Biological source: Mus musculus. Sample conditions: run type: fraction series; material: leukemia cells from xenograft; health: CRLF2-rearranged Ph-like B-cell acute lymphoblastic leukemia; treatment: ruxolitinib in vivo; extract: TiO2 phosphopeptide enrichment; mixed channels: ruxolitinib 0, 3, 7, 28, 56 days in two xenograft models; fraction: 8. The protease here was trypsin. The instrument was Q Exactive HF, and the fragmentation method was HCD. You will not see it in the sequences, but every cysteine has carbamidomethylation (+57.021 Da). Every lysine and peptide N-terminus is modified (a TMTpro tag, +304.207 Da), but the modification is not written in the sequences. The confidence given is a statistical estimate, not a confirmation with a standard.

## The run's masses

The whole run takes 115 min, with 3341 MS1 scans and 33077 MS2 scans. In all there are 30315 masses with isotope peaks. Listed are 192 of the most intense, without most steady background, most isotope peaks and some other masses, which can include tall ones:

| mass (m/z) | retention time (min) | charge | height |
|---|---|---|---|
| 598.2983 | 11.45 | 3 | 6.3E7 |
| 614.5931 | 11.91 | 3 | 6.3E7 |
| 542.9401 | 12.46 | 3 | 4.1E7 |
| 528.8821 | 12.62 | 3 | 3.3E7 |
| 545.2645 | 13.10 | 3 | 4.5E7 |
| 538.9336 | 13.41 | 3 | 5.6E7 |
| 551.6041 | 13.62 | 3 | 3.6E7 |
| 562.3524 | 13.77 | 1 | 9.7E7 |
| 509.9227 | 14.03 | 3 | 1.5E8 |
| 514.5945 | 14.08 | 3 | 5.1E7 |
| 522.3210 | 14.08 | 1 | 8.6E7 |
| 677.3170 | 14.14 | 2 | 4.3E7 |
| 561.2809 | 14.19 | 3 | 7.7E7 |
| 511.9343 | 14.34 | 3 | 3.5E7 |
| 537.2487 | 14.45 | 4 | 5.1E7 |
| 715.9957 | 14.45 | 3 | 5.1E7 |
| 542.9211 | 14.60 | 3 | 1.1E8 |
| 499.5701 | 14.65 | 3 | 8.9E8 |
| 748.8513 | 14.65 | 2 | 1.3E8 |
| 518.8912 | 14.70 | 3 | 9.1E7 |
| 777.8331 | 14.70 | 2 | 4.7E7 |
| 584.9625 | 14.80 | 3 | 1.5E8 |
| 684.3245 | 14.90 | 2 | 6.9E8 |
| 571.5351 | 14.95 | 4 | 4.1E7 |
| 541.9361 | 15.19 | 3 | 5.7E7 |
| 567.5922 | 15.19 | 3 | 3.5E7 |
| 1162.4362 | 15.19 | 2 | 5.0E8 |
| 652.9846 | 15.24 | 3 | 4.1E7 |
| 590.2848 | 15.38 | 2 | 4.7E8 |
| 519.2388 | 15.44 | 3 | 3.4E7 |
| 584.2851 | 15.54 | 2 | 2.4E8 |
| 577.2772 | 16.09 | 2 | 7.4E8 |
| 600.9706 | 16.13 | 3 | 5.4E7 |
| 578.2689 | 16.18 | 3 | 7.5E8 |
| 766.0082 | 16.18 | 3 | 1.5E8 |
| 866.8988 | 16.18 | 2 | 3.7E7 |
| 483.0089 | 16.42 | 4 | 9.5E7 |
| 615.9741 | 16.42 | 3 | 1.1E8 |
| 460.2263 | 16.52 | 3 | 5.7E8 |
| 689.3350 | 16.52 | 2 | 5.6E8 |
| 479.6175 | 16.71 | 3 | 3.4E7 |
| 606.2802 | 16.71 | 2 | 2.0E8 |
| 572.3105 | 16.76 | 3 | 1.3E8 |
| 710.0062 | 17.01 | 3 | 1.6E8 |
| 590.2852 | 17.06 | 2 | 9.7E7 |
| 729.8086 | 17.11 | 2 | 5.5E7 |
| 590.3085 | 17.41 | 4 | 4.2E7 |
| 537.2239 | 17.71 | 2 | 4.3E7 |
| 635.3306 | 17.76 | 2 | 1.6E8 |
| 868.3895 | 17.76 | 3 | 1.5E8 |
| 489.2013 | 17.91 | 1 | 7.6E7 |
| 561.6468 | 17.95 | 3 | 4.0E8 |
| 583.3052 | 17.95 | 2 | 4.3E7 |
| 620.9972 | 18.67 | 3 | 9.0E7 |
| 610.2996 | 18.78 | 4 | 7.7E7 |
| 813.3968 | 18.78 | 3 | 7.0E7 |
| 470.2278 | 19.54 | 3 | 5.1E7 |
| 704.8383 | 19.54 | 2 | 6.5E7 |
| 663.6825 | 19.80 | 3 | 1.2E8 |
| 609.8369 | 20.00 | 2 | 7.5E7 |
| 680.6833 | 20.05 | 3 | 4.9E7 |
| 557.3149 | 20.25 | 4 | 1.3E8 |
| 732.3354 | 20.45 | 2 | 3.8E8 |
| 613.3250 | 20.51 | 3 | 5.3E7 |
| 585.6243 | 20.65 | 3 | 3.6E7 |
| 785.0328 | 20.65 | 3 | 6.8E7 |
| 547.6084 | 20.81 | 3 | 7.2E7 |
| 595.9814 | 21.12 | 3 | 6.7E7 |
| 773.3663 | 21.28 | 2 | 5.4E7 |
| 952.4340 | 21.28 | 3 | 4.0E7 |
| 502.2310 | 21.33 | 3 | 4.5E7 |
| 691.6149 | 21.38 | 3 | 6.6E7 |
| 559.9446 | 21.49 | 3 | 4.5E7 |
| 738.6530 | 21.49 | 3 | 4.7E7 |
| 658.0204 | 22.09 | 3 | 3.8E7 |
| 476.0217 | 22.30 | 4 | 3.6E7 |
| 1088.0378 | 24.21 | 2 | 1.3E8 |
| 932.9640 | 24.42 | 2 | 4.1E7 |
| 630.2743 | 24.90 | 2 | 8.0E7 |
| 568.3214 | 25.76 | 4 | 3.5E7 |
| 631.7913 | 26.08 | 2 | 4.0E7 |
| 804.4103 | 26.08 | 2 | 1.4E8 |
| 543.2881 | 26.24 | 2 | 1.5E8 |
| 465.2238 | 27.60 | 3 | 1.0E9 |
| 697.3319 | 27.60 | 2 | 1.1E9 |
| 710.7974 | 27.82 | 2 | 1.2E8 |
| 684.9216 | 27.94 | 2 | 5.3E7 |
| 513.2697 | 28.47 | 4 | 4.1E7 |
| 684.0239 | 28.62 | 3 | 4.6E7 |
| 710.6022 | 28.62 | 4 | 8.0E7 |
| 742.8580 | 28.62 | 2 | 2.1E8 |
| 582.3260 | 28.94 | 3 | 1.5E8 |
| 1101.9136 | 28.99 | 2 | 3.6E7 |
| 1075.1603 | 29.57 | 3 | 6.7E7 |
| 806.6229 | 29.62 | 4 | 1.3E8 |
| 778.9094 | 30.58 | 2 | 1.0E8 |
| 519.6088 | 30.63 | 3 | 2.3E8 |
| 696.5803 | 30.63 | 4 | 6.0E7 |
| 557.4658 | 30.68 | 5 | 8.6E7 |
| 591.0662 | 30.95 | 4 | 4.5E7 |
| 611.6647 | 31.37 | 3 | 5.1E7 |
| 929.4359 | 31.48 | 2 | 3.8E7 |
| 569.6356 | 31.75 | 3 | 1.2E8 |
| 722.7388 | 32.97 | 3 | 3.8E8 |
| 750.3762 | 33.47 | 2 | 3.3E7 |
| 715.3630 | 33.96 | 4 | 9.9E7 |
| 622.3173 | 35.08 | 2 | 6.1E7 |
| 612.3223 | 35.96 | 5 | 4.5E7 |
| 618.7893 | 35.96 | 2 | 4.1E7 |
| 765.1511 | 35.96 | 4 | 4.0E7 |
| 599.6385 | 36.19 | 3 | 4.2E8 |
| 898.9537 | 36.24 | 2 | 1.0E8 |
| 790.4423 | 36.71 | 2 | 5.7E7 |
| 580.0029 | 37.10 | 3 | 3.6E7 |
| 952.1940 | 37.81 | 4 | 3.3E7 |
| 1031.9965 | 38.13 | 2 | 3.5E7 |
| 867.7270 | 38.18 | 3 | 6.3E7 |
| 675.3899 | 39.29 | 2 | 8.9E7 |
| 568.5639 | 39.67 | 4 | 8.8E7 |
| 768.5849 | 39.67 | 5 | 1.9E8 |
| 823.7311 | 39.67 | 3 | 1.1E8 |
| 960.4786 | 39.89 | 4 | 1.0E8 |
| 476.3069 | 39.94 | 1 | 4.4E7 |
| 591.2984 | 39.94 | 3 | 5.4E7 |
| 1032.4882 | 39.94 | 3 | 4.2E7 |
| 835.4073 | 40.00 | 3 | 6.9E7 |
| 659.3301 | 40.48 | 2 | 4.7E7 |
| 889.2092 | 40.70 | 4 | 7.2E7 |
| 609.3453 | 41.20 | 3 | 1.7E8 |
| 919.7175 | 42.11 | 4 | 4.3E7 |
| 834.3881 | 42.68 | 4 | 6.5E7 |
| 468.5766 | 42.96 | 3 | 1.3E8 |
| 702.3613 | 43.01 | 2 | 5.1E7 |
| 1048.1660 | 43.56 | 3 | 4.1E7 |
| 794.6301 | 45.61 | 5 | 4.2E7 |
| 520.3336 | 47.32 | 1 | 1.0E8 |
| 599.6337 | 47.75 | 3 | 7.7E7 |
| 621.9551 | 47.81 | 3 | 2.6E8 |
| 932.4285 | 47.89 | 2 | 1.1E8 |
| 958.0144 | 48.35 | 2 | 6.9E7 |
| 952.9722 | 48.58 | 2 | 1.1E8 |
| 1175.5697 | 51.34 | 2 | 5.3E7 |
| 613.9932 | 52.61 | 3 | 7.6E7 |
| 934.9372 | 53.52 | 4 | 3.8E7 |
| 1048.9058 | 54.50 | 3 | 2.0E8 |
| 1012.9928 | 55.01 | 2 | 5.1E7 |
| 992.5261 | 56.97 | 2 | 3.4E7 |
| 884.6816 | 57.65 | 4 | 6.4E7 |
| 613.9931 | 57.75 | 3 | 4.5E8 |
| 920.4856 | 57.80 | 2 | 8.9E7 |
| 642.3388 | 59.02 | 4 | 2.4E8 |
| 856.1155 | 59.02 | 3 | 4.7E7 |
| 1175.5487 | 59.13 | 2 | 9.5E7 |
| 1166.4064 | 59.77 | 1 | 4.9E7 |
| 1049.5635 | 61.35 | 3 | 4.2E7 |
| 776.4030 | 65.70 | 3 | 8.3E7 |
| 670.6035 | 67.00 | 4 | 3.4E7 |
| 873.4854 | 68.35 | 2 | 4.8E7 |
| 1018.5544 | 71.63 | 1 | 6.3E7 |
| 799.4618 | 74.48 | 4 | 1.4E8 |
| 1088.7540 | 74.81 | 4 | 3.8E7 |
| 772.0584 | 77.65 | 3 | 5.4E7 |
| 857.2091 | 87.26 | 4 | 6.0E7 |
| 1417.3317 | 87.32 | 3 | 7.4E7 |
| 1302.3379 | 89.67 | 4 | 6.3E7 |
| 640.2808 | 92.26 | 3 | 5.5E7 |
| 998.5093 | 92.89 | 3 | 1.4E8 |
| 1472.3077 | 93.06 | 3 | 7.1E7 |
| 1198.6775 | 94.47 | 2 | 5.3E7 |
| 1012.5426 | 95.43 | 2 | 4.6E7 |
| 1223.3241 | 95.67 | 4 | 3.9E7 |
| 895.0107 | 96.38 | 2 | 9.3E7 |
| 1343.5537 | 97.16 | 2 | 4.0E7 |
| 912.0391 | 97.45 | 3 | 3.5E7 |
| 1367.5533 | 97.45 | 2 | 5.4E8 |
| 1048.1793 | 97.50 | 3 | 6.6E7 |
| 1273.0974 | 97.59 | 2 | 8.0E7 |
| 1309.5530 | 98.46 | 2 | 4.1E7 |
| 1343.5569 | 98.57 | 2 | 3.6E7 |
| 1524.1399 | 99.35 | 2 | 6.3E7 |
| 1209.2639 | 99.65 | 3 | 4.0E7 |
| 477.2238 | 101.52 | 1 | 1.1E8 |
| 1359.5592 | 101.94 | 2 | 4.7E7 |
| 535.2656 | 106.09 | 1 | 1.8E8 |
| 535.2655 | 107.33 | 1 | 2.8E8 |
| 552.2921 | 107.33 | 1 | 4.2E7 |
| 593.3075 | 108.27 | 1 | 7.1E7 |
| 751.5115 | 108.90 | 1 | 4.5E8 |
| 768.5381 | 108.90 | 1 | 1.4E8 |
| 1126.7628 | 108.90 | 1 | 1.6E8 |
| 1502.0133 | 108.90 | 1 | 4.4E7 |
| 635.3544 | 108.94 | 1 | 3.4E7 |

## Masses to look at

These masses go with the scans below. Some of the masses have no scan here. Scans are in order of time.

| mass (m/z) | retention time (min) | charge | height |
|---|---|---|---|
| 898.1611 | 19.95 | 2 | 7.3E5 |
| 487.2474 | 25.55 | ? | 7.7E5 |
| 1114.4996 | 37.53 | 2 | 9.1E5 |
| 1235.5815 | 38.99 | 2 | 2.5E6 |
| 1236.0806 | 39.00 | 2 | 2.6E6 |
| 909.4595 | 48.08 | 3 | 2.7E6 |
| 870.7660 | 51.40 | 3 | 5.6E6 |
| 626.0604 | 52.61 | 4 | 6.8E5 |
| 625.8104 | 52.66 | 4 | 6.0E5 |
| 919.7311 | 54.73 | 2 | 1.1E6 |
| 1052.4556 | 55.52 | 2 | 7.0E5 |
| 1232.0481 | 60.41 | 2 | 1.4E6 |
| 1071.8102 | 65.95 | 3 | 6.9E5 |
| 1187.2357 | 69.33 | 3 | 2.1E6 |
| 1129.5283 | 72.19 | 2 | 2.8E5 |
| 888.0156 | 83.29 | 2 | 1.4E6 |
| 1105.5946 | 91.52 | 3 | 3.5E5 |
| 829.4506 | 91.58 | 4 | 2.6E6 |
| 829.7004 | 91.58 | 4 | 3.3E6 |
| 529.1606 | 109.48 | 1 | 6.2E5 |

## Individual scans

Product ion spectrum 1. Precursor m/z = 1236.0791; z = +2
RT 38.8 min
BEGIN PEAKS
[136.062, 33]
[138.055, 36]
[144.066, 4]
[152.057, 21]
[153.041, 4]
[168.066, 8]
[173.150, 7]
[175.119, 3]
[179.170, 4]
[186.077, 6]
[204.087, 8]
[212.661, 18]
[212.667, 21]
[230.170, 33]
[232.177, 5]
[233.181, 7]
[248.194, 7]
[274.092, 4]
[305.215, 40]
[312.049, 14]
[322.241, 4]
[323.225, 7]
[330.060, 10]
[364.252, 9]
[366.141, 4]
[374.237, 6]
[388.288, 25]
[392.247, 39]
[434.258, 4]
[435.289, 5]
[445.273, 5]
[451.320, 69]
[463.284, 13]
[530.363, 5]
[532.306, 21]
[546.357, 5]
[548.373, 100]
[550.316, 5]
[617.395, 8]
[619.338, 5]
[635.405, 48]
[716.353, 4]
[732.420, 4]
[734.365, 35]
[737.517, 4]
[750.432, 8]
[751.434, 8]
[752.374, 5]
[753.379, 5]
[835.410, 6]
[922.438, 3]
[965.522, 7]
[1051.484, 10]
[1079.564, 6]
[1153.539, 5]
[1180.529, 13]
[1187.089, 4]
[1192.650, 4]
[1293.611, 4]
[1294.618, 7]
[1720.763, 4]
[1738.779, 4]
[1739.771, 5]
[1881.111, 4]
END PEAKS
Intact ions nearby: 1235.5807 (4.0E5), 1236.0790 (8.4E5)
Ranked matches:
#1 SASSDT[+79.9663]SEELNSQDSPK with an M+1 precursor	possible, 55%
#2 SASSDTS[+79.9663]EELNSQDSPK with an M+1 precursor	unlikely, 30%
#3 SASS[+79.9663]DTSEELNSQDSPK with an M+1 precursor	unlikely, 15%
Ions assigned under the best match: 305.215 tag ion | 364.252 a1 | 392.247 b1 | 435.289 a2 | 445.273 b2-H2O | 451.320 y1 | 463.284 b2 | 530.363 y2-H2O | 532.306 b3-H2O | 548.373 y2 | 550.316 b3 | 617.395 y3-H2O | 619.338 b4-H2O | 635.405 y3 | 732.420 y4-H2O | 734.365 b5-H2O | 750.432 y4 | 751.434 y4 M+1 | 752.374 b5 | 753.379 b5 M+1 | 835.410 b6-H3PO4 | 922.438 b7-H3PO4 | 965.522 y6 | 1051.484 b8-H3PO4 | 1079.564 y7 | 1180.529 b9-H3PO4 | 1192.650 y8 | 1293.611 b10-H3PO4 | 1294.618 b10-H3PO4 M+1

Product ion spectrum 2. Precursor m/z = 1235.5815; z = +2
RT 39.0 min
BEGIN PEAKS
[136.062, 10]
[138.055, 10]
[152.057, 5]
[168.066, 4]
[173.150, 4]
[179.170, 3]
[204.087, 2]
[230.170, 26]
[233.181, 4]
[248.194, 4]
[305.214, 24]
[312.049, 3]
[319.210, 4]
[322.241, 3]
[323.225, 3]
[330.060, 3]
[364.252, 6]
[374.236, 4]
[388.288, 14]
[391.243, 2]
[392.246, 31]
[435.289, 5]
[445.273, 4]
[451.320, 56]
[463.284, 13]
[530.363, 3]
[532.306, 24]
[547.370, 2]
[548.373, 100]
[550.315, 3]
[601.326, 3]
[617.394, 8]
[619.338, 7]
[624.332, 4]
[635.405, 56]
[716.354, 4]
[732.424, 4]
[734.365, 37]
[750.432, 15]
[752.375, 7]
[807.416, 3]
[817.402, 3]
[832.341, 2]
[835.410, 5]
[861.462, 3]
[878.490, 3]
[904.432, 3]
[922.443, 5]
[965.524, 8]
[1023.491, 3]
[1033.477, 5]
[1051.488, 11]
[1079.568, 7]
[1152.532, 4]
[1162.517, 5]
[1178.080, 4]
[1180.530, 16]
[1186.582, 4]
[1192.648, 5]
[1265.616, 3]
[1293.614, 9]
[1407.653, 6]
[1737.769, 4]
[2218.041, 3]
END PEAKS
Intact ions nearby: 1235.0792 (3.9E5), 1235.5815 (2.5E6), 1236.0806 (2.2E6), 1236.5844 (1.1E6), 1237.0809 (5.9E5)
Ranked matches:
#1 SASS[+79.9663]DTSEELNSQDSPK	possible, 60%
#2 SASSDT[+79.9663]SEELNSQDSPK	unlikely, 15%
#3 SASSDTS[+79.9663]EELNSQDSPK	unlikely, 15%
#4 SAS[+79.9663]SDTSEELNSQDSPK	unlikely, 5%
Ions assigned under the best match: 305.214 tag ion | 364.252 a1 | 392.246 b1 | 435.289 a2 | 445.273 b2-H2O | 451.320 y1 | 463.284 b2 | 530.363 y2-H2O | 532.306 b3-H2O | 548.373 y2 | 550.315 b3 | 617.394 y3-H2O | 619.338 b4-H3PO4 | 635.405 y3 | 732.424 y4-H2O | 734.365 b5-H3PO4 | 750.432 y4 | 832.341 b5 | 835.410 b6-H3PO4 | 861.462 y5-NH3 | 878.490 y5 | 922.443 b7-H3PO4 | 965.524 y6 | 1051.488 b8-H3PO4 | 1079.568 y7 | 1180.530 b9-H3PO4 | 1186.582 parent-H3PO4²⁺ | 1192.648 y8 | 1293.614 b10-H3PO4 | 1407.653 b11-H3PO4 | 1737.769 b14-H3PO4

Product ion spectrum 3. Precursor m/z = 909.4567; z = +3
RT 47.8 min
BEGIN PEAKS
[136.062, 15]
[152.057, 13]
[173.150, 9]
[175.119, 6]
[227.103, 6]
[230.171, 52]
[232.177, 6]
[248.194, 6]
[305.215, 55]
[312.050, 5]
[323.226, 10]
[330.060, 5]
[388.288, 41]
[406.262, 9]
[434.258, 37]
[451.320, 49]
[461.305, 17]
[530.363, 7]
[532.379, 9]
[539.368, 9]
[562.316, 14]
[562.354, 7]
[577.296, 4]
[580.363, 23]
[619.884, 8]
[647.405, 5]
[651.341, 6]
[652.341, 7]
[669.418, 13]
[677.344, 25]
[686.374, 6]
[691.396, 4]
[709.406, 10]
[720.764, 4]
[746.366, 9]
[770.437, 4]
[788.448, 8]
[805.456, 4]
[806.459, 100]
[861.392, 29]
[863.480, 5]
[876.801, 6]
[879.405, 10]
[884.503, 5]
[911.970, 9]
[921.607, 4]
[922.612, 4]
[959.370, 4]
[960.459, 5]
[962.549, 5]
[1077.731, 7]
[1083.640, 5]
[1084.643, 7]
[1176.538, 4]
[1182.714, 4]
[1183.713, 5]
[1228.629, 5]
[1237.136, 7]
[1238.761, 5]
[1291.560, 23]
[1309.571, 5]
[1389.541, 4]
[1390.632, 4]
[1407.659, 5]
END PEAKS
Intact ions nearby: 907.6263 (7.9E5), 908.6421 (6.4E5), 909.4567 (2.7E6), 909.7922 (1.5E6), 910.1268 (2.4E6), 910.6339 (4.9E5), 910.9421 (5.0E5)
Ranked matches:
#1 EQDS[+79.9663]DVSEDVKPEEK	confident, 98%
Ions assigned: 227.103 int. PE | 305.215 tag ion | 406.262 a1 | 434.258 b1 | 451.320 y1 | 530.363 int. KP | 532.379 int. VK | 562.316 b2 | 562.354 y2-H2O | 580.363 y2 | 619.884 y5²⁺ | 647.405 int. DVK | 669.418 y6²⁺ | 677.344 b3 | 691.396 y3-H2O | 709.406 y3 | 746.366 b4-H3PO4 | 788.448 y4-H2O | 806.459 y4 | 861.392 b5-H3PO4 | 876.801 parent-H3PO4³⁺ | 884.503 y10²⁺ | 911.970 b11-H3PO4²⁺ | 959.370 b5 | 960.459 b6-H3PO4 | 1176.538 b8-H3PO4 | 1238.761 y5 | 1291.560 b9-H3PO4 | 1389.541 b9 | 1390.632 b10-H3PO4

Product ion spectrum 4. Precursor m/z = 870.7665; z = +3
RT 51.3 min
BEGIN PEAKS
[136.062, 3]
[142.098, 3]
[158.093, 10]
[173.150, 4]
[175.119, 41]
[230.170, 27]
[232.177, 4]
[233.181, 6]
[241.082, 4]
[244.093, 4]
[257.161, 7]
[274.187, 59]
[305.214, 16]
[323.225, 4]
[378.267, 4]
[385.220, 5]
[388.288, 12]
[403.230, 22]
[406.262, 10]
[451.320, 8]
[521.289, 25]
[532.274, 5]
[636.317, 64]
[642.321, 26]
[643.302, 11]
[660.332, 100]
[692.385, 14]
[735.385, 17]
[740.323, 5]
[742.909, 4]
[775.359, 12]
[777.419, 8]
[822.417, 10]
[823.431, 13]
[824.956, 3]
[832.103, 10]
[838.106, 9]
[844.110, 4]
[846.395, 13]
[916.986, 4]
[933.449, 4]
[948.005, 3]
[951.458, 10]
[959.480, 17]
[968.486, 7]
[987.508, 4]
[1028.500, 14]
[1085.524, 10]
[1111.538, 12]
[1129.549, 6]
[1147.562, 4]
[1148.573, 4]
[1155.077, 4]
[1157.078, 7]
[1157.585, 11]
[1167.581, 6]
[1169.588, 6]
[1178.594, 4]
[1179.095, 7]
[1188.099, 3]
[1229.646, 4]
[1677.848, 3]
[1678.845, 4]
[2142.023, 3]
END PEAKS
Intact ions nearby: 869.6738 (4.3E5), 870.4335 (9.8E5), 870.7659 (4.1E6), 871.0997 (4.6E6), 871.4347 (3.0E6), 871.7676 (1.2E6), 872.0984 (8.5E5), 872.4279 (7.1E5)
Ranked matches:
#1 TDDVSEKTS[+79.9663]LADQEEVR	confident, 99%
Ions assigned: 158.093 y1-NH3 | 175.119 y1 | 244.093 int. DQ | 257.161 y2-NH3 | 274.187 y2 | 305.214 tag ion | 378.267 a1 | 385.220 y3-H2O | 403.230 y3 | 406.262 b1 | 521.289 b2 | 532.274 y4 | 636.317 b3 | 642.321 y5-H2O | 643.302 y5-NH3 | 660.332 y5 | 692.385 b7²⁺ | 735.385 b4 | 742.909 b8²⁺ | 775.359 y6 | 777.419 b9-H3PO4²⁺ | 822.417 b5 | 838.106 parent-H3PO4³⁺ | 846.395 y7 | 933.449 b6-H2O | 951.458 b6 | 959.480 y8 | 1028.500 y9-H3PO4 | 1129.549 y10-H3PO4

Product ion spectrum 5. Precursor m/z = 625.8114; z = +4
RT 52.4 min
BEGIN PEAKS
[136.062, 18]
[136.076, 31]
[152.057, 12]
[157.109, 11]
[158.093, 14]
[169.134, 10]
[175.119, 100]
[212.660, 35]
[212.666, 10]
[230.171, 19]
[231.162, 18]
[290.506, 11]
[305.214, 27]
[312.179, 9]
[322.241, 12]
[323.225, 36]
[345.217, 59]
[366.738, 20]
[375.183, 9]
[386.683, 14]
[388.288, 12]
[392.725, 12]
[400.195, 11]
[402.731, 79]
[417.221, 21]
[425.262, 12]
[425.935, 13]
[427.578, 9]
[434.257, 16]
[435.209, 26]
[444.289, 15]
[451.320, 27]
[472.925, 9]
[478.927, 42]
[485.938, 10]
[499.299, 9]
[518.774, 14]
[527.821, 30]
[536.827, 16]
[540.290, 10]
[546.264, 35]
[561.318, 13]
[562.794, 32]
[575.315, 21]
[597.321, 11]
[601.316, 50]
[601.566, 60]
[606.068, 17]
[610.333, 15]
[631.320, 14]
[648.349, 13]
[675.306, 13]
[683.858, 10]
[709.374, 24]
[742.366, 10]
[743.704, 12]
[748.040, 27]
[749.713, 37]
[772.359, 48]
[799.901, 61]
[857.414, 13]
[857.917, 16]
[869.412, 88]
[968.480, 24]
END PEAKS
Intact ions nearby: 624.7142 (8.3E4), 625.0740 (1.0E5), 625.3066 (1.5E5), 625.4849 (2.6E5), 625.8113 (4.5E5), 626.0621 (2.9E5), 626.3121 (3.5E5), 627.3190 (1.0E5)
Ranked matches:
#1 RLDDYS[+79.9663]LERVPPEENQR	confident, 99%
Ions assigned: 136.076 Y immonium | 157.109 y1-H2O | 158.093 y1-NH3 | 175.119 y1 | 231.162 b1²⁺ | 305.214 tag ion | 345.217 b3²⁺ | 386.683 y6²⁺ | 400.195 y3-NH3 | 402.731 b4²⁺ | 417.221 y3 | 435.209 y7²⁺ | 518.774 b6-H3PO4²⁺ | 546.264 y4 | 562.794 y9²⁺ | 575.315 b7-H3PO4²⁺ | 601.316 parent-H3PO4⁴⁺ | 601.566 parent-H3PO4⁴⁺ M+1 | 675.306 y5 | 683.858 y11²⁺ | 772.359 y6 | 799.901 y13-H3PO4²⁺ | 857.414 y14-H3PO4²⁺ | 857.917 y14-H3PO4²⁺ M+1 | 869.412 y7 | 968.480 y8

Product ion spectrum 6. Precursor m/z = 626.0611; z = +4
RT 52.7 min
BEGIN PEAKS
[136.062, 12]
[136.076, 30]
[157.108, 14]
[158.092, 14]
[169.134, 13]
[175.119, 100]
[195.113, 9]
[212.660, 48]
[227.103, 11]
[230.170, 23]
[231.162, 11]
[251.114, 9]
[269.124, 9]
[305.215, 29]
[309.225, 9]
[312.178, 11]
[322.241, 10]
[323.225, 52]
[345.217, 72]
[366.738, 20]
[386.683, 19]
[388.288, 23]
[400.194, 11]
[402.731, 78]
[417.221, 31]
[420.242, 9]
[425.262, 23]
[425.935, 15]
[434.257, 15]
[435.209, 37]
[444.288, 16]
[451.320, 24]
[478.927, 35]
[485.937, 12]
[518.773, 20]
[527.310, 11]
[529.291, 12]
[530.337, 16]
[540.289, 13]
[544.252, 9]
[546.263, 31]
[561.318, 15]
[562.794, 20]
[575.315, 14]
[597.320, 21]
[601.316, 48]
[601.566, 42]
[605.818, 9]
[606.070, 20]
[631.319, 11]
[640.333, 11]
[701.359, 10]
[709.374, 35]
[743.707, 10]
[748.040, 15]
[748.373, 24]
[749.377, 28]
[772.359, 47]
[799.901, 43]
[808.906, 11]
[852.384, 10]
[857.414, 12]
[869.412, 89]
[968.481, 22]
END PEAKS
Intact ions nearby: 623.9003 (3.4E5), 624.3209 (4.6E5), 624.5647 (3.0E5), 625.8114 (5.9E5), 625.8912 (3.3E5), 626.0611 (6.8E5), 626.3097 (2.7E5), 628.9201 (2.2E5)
Ranked matches:
#1 RLDDYS[+79.9663]LERVPPEENQR with an M+1 precursor	confident, 99%
Ions assigned: 136.076 Y immonium | 157.108 y1-H2O | 158.092 y1-NH3 | 175.119 y1 | 195.113 int. PP | 227.103 int. PE | 231.162 b1²⁺ | 305.215 tag ion | 345.217 b3²⁺ | 386.683 y6²⁺ | 400.194 y3-NH3 | 402.731 b4²⁺ | 417.221 y3 | 435.209 y7²⁺ | 518.773 b6-H3PO4²⁺ | 546.263 y4 | 562.794 y9²⁺ | 575.315 b7-H3PO4²⁺ | 601.316 parent-H3PO4⁴⁺ | 601.566 parent-H3PO4⁴⁺ M+1 | 772.359 y6 | 799.901 y13-H3PO4²⁺ | 852.384 y7-NH3 | 857.414 y14-H3PO4²⁺ | 869.412 y7 | 968.481 y8

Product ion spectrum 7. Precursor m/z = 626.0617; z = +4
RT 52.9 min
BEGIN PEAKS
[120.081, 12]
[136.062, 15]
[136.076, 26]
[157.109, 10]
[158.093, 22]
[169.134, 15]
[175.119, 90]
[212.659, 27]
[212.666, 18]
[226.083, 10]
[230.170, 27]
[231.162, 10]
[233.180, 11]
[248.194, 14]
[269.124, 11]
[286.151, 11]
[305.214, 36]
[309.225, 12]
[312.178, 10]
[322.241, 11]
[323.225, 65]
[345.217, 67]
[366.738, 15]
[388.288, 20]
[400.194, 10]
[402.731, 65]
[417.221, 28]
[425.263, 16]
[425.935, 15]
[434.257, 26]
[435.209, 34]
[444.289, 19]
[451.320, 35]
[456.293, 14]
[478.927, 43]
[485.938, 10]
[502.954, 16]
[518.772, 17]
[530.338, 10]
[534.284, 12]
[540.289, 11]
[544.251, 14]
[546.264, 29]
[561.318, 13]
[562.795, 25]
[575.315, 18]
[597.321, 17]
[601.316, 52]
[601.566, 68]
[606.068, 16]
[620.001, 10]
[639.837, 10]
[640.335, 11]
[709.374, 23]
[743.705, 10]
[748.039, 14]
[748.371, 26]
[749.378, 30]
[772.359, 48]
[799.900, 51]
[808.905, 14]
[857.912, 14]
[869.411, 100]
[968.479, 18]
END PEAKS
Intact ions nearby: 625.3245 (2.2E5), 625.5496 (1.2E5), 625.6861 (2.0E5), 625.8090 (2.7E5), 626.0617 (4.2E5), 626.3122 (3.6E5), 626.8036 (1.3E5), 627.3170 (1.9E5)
Ranked matches:
#1 RLDDYS[+79.9663]LERVPPEENQR with an M+1 precursor	confident, 99%
Ions assigned: 136.076 Y immonium | 157.109 y1-H2O | 158.093 y1-NH3 | 175.119 y1 | 231.162 b1²⁺ | 286.151 y2-NH3 | 305.214 tag ion | 345.217 b3²⁺ | 400.194 y3-NH3 | 402.731 b4²⁺ | 417.221 y3 | 435.209 y7²⁺ | 518.772 b6-H3PO4²⁺ | 546.264 y4 | 562.795 y9²⁺ | 575.315 b7-H3PO4²⁺ | 601.316 parent-H3PO4⁴⁺ | 601.566 parent-H3PO4⁴⁺ M+1 | 639.837 b8-H3PO4²⁺ | 640.335 b8-H3PO4²⁺ M+1 | 772.359 y6 | 799.900 y13-H3PO4²⁺ | 869.411 y7 | 968.479 y8

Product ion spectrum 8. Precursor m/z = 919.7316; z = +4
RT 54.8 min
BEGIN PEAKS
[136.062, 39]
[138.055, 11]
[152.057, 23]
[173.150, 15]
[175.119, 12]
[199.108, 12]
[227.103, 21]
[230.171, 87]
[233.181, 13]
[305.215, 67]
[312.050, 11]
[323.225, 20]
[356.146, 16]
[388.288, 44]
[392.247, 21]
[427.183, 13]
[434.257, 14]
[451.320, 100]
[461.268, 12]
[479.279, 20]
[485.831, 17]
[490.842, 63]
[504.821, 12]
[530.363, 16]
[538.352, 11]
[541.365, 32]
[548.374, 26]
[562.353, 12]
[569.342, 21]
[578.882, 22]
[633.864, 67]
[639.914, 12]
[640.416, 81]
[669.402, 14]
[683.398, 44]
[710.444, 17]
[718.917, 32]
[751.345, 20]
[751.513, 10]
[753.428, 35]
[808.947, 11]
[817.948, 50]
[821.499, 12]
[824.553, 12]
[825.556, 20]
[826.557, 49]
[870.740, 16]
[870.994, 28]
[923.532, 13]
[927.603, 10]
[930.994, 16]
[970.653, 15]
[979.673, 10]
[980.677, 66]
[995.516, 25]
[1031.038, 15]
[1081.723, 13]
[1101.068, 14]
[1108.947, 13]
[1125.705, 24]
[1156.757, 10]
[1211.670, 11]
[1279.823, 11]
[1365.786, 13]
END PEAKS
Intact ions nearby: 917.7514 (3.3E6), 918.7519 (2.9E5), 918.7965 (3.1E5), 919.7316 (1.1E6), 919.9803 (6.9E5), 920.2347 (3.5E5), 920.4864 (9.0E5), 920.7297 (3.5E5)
Ranked matches:
#1 SSPKEEVAS[+79.9663]EPEEAAS[+79.9663]PTTPKK	confident, 99%
Ions assigned: 199.108 int. PT | 227.103 int. EP | 305.215 tag ion | 356.146 int. EPE | 392.247 b1 | 427.183 int. PEEA | 451.320 y1 | 461.268 b2-H2O | 479.279 b2 | 490.842 y3²⁺ | 504.821 b4²⁺ | 530.363 int. PK | 541.365 y4²⁺ | 562.353 int. KE | 569.342 b5²⁺ | 633.864 b6²⁺ | 640.416 y6²⁺ | 683.398 b7²⁺ | 710.444 y8-H3PO4²⁺ | 718.917 b8²⁺ | 753.428 b9-H3PO4²⁺ | 817.948 b10-H3PO4²⁺ | 923.532 y12-H3PO4²⁺ | 930.994 b12-H3PO4²⁺ | 980.677 y3 | 995.516 b13-H3PO4²⁺ | 1031.038 b14-H3PO4²⁺ | 1081.723 y4 | 1279.823 y6 | 1365.786 b7

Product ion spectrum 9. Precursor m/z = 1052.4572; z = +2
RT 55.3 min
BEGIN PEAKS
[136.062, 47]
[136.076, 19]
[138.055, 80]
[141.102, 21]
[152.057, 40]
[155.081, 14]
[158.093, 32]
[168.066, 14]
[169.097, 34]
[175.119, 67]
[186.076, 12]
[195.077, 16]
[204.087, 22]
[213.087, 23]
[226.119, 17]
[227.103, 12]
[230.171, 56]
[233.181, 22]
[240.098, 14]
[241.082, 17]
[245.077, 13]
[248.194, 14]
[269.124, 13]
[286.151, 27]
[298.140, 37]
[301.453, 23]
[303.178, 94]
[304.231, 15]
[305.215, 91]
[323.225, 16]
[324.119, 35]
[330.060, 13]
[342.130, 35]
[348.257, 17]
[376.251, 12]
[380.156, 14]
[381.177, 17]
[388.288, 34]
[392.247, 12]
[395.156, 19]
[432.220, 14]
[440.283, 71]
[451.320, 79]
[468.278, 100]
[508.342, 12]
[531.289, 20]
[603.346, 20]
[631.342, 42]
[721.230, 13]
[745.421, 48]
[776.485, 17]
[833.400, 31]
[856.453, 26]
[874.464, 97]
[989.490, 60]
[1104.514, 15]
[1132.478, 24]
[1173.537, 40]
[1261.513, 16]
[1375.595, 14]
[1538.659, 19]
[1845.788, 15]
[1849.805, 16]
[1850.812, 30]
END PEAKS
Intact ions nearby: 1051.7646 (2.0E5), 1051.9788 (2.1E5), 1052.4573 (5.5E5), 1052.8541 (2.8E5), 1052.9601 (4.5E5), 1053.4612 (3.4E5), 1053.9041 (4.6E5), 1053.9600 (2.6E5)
Ranked matches:
#1 YYSDS[+79.9663]DDELTVEQR	confident, 99%
Ions assigned: 136.076 Y immonium | 158.093 y1-NH3 | 175.119 y1 | 245.077 int. DE | 286.151 y2-NH3 | 303.178 y2 | 305.215 tag ion | 432.220 y3 | 440.283 a1 | 468.278 b1 | 531.289 y4 | 603.346 a2 | 631.342 b2 | 745.421 y6 | 833.400 b4 | 856.453 y7-H2O | 874.464 y7 | 989.490 y8 | 1104.514 y9 | 1132.478 b7-H3PO4 | 1173.537 y10-H3PO4 | 1261.513 b8-H3PO4 | 1375.595 y12-H3PO4 | 1538.659 y13-H3PO4

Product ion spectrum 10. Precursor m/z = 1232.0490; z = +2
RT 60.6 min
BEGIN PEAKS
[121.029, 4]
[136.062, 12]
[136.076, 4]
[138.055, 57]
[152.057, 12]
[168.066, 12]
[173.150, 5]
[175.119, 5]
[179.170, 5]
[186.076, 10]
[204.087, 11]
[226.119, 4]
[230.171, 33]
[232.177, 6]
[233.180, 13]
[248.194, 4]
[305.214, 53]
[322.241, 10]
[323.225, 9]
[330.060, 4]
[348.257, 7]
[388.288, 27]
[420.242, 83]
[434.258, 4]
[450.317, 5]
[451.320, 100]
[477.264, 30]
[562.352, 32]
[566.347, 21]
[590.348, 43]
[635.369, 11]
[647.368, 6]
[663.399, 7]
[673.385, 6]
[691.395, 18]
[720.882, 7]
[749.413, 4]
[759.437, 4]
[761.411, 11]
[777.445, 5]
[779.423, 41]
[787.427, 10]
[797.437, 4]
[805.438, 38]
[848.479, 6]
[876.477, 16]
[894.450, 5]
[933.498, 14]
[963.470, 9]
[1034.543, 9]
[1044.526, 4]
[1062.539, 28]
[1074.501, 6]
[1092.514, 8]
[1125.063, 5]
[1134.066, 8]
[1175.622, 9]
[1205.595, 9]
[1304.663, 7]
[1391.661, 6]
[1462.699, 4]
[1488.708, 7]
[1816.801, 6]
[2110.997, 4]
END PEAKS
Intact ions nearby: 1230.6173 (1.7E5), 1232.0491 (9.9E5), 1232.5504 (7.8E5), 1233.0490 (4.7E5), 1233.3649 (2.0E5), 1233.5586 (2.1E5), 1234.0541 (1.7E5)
Ranked matches:
#1 DGLTNAGELES[+79.9663]DSGS[+79.9663]DK	probable, 90%
#2 DGLTNAGELES[+79.9663]DS[+79.9663]GSDK	unlikely, 10%
Ions assigned under the best match: 305.214 tag ion | 420.242 b1 | 451.320 y1 | 477.264 b2 | 562.352 a3 | 566.347 y2 | 590.348 b3 | 635.369 y3-H3PO4 | 663.399 a4 | 673.385 b4-H2O | 691.395 b4 | 777.445 a5 | 779.423 y5-H3PO4 | 787.427 b5-H2O | 805.438 b5 | 848.479 a6 | 876.477 b6 | 894.450 y6-H3PO4 | 933.498 b7 | 1034.543 a8 | 1044.526 b8-H2O | 1062.539 b8 | 1175.622 b9 | 1304.663 b10 | 1488.708 b12-H3PO4

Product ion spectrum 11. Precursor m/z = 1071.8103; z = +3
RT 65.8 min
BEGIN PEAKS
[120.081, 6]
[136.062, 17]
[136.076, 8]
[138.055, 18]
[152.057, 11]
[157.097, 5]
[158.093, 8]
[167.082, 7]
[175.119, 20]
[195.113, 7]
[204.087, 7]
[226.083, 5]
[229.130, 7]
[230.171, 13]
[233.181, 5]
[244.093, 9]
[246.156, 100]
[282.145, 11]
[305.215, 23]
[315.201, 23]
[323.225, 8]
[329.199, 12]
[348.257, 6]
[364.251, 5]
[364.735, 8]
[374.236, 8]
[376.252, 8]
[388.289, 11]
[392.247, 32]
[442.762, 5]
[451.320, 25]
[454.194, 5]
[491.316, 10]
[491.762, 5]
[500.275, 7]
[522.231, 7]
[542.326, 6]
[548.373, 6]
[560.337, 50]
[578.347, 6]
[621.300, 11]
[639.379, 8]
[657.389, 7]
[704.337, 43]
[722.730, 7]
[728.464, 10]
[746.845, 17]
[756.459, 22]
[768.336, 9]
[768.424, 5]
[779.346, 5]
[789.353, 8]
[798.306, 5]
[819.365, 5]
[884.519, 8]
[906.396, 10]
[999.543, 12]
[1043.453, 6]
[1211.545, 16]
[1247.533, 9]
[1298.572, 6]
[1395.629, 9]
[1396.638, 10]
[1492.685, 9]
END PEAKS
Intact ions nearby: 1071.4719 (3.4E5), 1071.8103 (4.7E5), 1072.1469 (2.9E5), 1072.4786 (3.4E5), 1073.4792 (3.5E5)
Ranked matches:
#1 SVS[+79.9663]PVQDLDDDTPPSPAHSDM[+15.9949]PYDAR with an M+1 precursor	probable, 90%
Ions assigned: 136.076 Y immonium | 158.093 y1-NH3 | 175.119 y1 | 229.130 y2-NH3 | 246.156 y2 | 282.145 int. PPS | 305.215 tag ion | 364.251 a1 | 392.247 b1 | 491.316 b2 | 560.337 b3-H3PO4 | 621.300 y5 | 657.389 b4-H3PO4 | 704.337 y6-CH4SO | 756.459 b5-H3PO4 | 768.336 y6 | 819.365 y7-CH4SO | 884.519 b6-H3PO4 | 906.396 y8-CH4SO | 999.543 b7-H3PO4 | 1043.453 y9-CH4SO | 1211.545 y11-CH4SO | 1298.572 y12-CH4SO | 1395.629 y13-CH4SO | 1396.638 y13-CH4SO M+1 | 1492.685 y14-CH4SO

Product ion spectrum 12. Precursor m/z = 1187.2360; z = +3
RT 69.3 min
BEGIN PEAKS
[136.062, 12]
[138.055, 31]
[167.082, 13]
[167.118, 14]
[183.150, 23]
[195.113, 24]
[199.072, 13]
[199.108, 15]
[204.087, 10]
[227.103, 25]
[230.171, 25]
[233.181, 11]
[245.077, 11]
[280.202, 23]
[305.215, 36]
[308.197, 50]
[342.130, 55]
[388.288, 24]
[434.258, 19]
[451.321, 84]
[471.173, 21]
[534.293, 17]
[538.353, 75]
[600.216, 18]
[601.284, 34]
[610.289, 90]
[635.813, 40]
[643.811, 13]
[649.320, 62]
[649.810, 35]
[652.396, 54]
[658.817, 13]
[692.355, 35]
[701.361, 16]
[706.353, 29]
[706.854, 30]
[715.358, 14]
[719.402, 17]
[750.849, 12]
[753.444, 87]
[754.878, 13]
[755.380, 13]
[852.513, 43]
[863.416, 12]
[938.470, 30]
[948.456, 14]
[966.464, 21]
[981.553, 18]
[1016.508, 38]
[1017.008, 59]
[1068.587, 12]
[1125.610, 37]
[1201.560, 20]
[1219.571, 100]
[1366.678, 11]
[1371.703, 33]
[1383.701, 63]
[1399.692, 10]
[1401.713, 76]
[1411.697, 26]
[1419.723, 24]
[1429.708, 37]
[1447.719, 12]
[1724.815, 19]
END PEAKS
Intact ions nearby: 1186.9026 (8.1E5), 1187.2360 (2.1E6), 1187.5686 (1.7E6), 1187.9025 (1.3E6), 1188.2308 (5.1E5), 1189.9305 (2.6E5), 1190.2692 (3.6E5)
Ranked matches:
#1 CSPDGQHFACTDSHGHLLIFGFGSSSK with an M+2 precursor	unlikely, 30%
Ions assigned: 305.215 tag ion | 451.321 y1 | 538.353 y2 | 643.811 b9-H2O²⁺ | 649.320 b3 | 1219.571 b19²⁺

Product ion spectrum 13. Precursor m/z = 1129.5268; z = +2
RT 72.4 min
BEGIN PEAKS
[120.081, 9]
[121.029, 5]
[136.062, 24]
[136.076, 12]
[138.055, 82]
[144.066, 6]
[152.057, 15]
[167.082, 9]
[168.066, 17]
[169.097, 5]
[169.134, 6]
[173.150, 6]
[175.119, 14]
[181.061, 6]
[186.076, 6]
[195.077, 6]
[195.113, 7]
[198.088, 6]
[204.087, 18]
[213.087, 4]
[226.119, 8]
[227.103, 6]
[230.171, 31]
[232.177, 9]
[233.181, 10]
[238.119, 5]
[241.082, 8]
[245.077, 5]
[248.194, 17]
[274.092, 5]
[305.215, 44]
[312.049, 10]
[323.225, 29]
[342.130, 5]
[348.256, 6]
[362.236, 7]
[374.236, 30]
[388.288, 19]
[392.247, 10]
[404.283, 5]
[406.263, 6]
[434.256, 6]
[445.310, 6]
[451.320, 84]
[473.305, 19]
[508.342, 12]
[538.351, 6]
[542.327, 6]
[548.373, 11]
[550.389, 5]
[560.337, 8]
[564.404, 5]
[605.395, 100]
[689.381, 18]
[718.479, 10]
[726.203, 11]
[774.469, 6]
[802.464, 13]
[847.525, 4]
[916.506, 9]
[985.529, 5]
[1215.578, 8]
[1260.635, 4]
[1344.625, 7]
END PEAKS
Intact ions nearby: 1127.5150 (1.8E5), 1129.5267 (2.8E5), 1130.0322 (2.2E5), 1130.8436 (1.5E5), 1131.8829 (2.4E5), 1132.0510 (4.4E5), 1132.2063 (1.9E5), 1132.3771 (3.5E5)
Ranked matches:
#1 S[+79.9663]VSEINS[+79.9663]DDELPGK	possible, 55%
#2 SVS[+79.9663]EINS[+79.9663]DDELPGK	possible, 40%
Ions assigned under the best match: 305.215 tag ion | 451.320 y1 | 473.305 b2-H3PO4 | 508.342 y2 | 560.337 b3-H3PO4 | 605.395 y3 | 689.381 b4-H3PO4 | 718.479 y4 | 802.464 b5-H3PO4 | 847.525 y5 | 916.506 b6-H3PO4 | 1260.635 y9-H3PO4

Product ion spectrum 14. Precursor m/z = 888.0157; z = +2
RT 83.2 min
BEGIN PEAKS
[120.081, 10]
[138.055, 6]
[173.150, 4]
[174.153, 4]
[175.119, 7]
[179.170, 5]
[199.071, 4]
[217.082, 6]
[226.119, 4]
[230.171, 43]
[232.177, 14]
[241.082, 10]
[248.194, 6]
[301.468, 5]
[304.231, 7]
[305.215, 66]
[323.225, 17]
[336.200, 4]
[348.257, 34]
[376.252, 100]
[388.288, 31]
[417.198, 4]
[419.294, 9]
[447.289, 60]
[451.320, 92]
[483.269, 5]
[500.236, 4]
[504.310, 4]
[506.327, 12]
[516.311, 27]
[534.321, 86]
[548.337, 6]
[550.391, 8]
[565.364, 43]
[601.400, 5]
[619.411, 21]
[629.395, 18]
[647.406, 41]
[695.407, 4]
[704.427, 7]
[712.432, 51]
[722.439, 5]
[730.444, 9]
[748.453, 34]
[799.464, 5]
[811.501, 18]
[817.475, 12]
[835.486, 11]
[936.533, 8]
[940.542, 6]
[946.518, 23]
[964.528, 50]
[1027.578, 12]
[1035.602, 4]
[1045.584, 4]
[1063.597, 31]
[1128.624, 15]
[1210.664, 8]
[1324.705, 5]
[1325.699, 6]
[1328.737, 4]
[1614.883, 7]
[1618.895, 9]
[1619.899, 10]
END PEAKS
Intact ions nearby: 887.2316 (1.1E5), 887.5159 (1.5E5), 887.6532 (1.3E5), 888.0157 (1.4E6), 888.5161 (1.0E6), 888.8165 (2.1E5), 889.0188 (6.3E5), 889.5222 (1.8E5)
Ranked matches:
#1 AASITSEVFNK	confident, 99%
Ions assigned: 120.081 F immonium | 199.071 int. SE-H2O | 217.082 int. SE | 305.215 tag ion | 348.257 a1 | 376.252 b1 | 417.198 int. TSEV | 419.294 a2 | 447.289 b2 | 451.320 y1 | 506.327 a3 | 516.311 b3-H2O | 534.321 b3 | 548.337 y2-NH3 | 565.364 y2 | 619.411 a4 | 629.395 b4-H2O | 647.406 b4 | 695.407 y3-NH3 | 712.432 y3 | 730.444 b5-H2O | 748.453 b5 | 811.501 y4 | 817.475 b6-H2O | 835.486 b6 | 936.533 a7 | 940.542 y5 | 946.518 b7-H2O | 964.528 b7 | 1027.578 y6 | 1035.602 a8 | 1045.584 b8-H2O | 1063.597 b8 | 1128.624 y7 | 1210.664 b9 | 1324.705 b10 | 1325.699 b10 M+1 | 1328.737 y9

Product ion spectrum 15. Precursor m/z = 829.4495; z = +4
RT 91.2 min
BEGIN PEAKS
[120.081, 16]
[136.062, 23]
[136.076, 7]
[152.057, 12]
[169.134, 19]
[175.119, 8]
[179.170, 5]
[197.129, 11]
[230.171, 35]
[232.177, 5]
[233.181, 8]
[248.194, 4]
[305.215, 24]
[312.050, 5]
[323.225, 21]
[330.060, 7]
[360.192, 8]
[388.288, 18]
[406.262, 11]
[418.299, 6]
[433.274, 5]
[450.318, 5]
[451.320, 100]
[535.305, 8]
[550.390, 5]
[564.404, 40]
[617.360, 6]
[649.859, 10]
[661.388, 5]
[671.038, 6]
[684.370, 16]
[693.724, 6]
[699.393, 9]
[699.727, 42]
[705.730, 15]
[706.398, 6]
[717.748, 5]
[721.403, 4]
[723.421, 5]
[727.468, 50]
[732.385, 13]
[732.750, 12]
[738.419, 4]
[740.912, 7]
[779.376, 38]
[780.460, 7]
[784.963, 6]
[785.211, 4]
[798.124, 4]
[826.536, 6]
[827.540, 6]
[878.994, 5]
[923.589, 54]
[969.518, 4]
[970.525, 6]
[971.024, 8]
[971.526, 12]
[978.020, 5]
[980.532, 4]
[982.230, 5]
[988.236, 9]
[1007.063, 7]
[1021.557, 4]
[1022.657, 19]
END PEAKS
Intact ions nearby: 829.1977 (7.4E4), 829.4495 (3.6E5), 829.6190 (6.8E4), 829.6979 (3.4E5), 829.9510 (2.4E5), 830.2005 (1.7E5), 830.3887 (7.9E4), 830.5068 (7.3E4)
Ranked matches:
#1 TEEDSKS[+79.9663]IKS[+79.9663]DVPVYLK	probable, 95%
#2 TEEDS[+79.9663]KSIKS[+79.9663]DVPVYLK	unlikely, 5%
Ions assigned under the best match: 136.076 Y immonium | 169.134 int. VP-CO | 197.129 int. VP | 305.215 tag ion | 360.192 int. PVY | 406.262 b1 | 451.320 y1 | 535.305 b2 | 564.404 y2 | 617.360 y10³⁺ | 649.859 b6²⁺ | 671.038 b9³⁺ | 684.370 b7-H3PO4²⁺ | 727.468 y3 | 740.912 b8-H3PO4²⁺ | 779.376 b4 | 826.536 y4 | 923.589 y5 | 1022.657 y6

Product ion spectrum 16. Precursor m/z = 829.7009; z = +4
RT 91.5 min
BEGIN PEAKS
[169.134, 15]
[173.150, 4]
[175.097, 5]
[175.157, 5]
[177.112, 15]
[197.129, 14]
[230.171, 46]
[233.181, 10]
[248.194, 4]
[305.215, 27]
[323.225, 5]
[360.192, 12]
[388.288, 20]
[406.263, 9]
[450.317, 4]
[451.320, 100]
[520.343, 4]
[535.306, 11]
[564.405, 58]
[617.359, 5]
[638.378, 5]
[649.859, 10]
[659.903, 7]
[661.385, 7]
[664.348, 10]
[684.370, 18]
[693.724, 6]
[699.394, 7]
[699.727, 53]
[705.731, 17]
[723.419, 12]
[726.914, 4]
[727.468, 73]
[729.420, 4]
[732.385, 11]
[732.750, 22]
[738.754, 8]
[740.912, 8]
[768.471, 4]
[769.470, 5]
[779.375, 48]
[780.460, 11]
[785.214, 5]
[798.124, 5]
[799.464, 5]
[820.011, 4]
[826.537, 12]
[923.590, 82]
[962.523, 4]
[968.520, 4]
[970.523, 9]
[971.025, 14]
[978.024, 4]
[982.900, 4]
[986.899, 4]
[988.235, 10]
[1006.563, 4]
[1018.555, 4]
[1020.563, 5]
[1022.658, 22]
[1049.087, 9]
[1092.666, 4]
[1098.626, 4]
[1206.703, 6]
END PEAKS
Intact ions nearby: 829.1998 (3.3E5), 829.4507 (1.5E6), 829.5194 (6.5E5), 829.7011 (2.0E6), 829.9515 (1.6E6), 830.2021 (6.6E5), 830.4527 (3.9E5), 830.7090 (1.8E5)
Ranked matches:
#1 TEEDSKS[+79.9663]IKS[+79.9663]DVPVYLK with an M+1 precursor	probable, 95%
#2 TEEDS[+79.9663]KSIKS[+79.9663]DVPVYLK with an M+1 precursor	unlikely, 5%
Ions assigned under the best match: 169.134 int. VP-CO | 197.129 int. VP | 305.215 tag ion | 360.192 int. PVY | 406.263 b1 | 451.320 y1 | 520.343 int. SK | 535.306 b2 | 564.405 y2 | 617.359 y10³⁺ | 649.859 b6²⁺ | 664.348 b3 | 684.370 b7-H3PO4²⁺ | 727.468 y3 | 740.912 b8-H3PO4²⁺ | 779.375 b4 | 820.011 y9-H3PO4²⁺ | 826.537 y4 | 923.590 y5 | 1022.658 y6 | 1206.703 y8-H3PO4

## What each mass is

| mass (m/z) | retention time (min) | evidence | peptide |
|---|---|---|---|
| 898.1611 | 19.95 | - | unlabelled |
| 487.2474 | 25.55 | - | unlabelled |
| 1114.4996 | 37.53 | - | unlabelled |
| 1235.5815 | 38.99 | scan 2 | SASS[+79.9663]DTSEELNSQDSPK (site uncertain) |
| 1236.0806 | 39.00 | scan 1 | SASSDT[+79.9663]SEELNSQDSPK with an M+1 precursor (site uncertain) |
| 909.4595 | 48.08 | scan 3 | EQDS[+79.9663]DVSEDVKPEEK |
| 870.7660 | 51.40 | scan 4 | TDDVSEKTS[+79.9663]LADQEEVR |
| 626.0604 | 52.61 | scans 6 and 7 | RLDDYS[+79.9663]LERVPPEENQR with an M+1 precursor |
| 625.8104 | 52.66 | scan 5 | RLDDYS[+79.9663]LERVPPEENQR |
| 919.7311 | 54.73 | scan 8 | SSPKEEVAS[+79.9663]EPEEAAS[+79.9663]PTTPKK |
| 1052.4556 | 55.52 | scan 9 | YYSDS[+79.9663]DDELTVEQR |
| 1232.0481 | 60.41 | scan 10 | DGLTNAGELES[+79.9663]DSGS[+79.9663]DK (site uncertain) |
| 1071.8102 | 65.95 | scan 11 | SVS[+79.9663]PVQDLDDDTPPSPAHSDM[+15.9949]PYDAR with an M+1 precursor |
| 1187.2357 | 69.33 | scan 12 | CSPDGQHFACTDSHGHLLIFGFGSSSK with an M+2 precursor (only a guess) |
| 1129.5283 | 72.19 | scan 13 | S[+79.9663]VSEINS[+79.9663]DDELPGK (site uncertain) |
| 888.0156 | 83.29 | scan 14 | AASITSEVFNK |
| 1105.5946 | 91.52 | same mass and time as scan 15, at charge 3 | TEEDSKS[+79.9663]IKS[+79.9663]DVPVYLK (site uncertain) |
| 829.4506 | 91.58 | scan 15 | TEEDSKS[+79.9663]IKS[+79.9663]DVPVYLK (site uncertain) |
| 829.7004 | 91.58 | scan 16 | TEEDSKS[+79.9663]IKS[+79.9663]DVPVYLK with an M+1 precursor (site uncertain) |
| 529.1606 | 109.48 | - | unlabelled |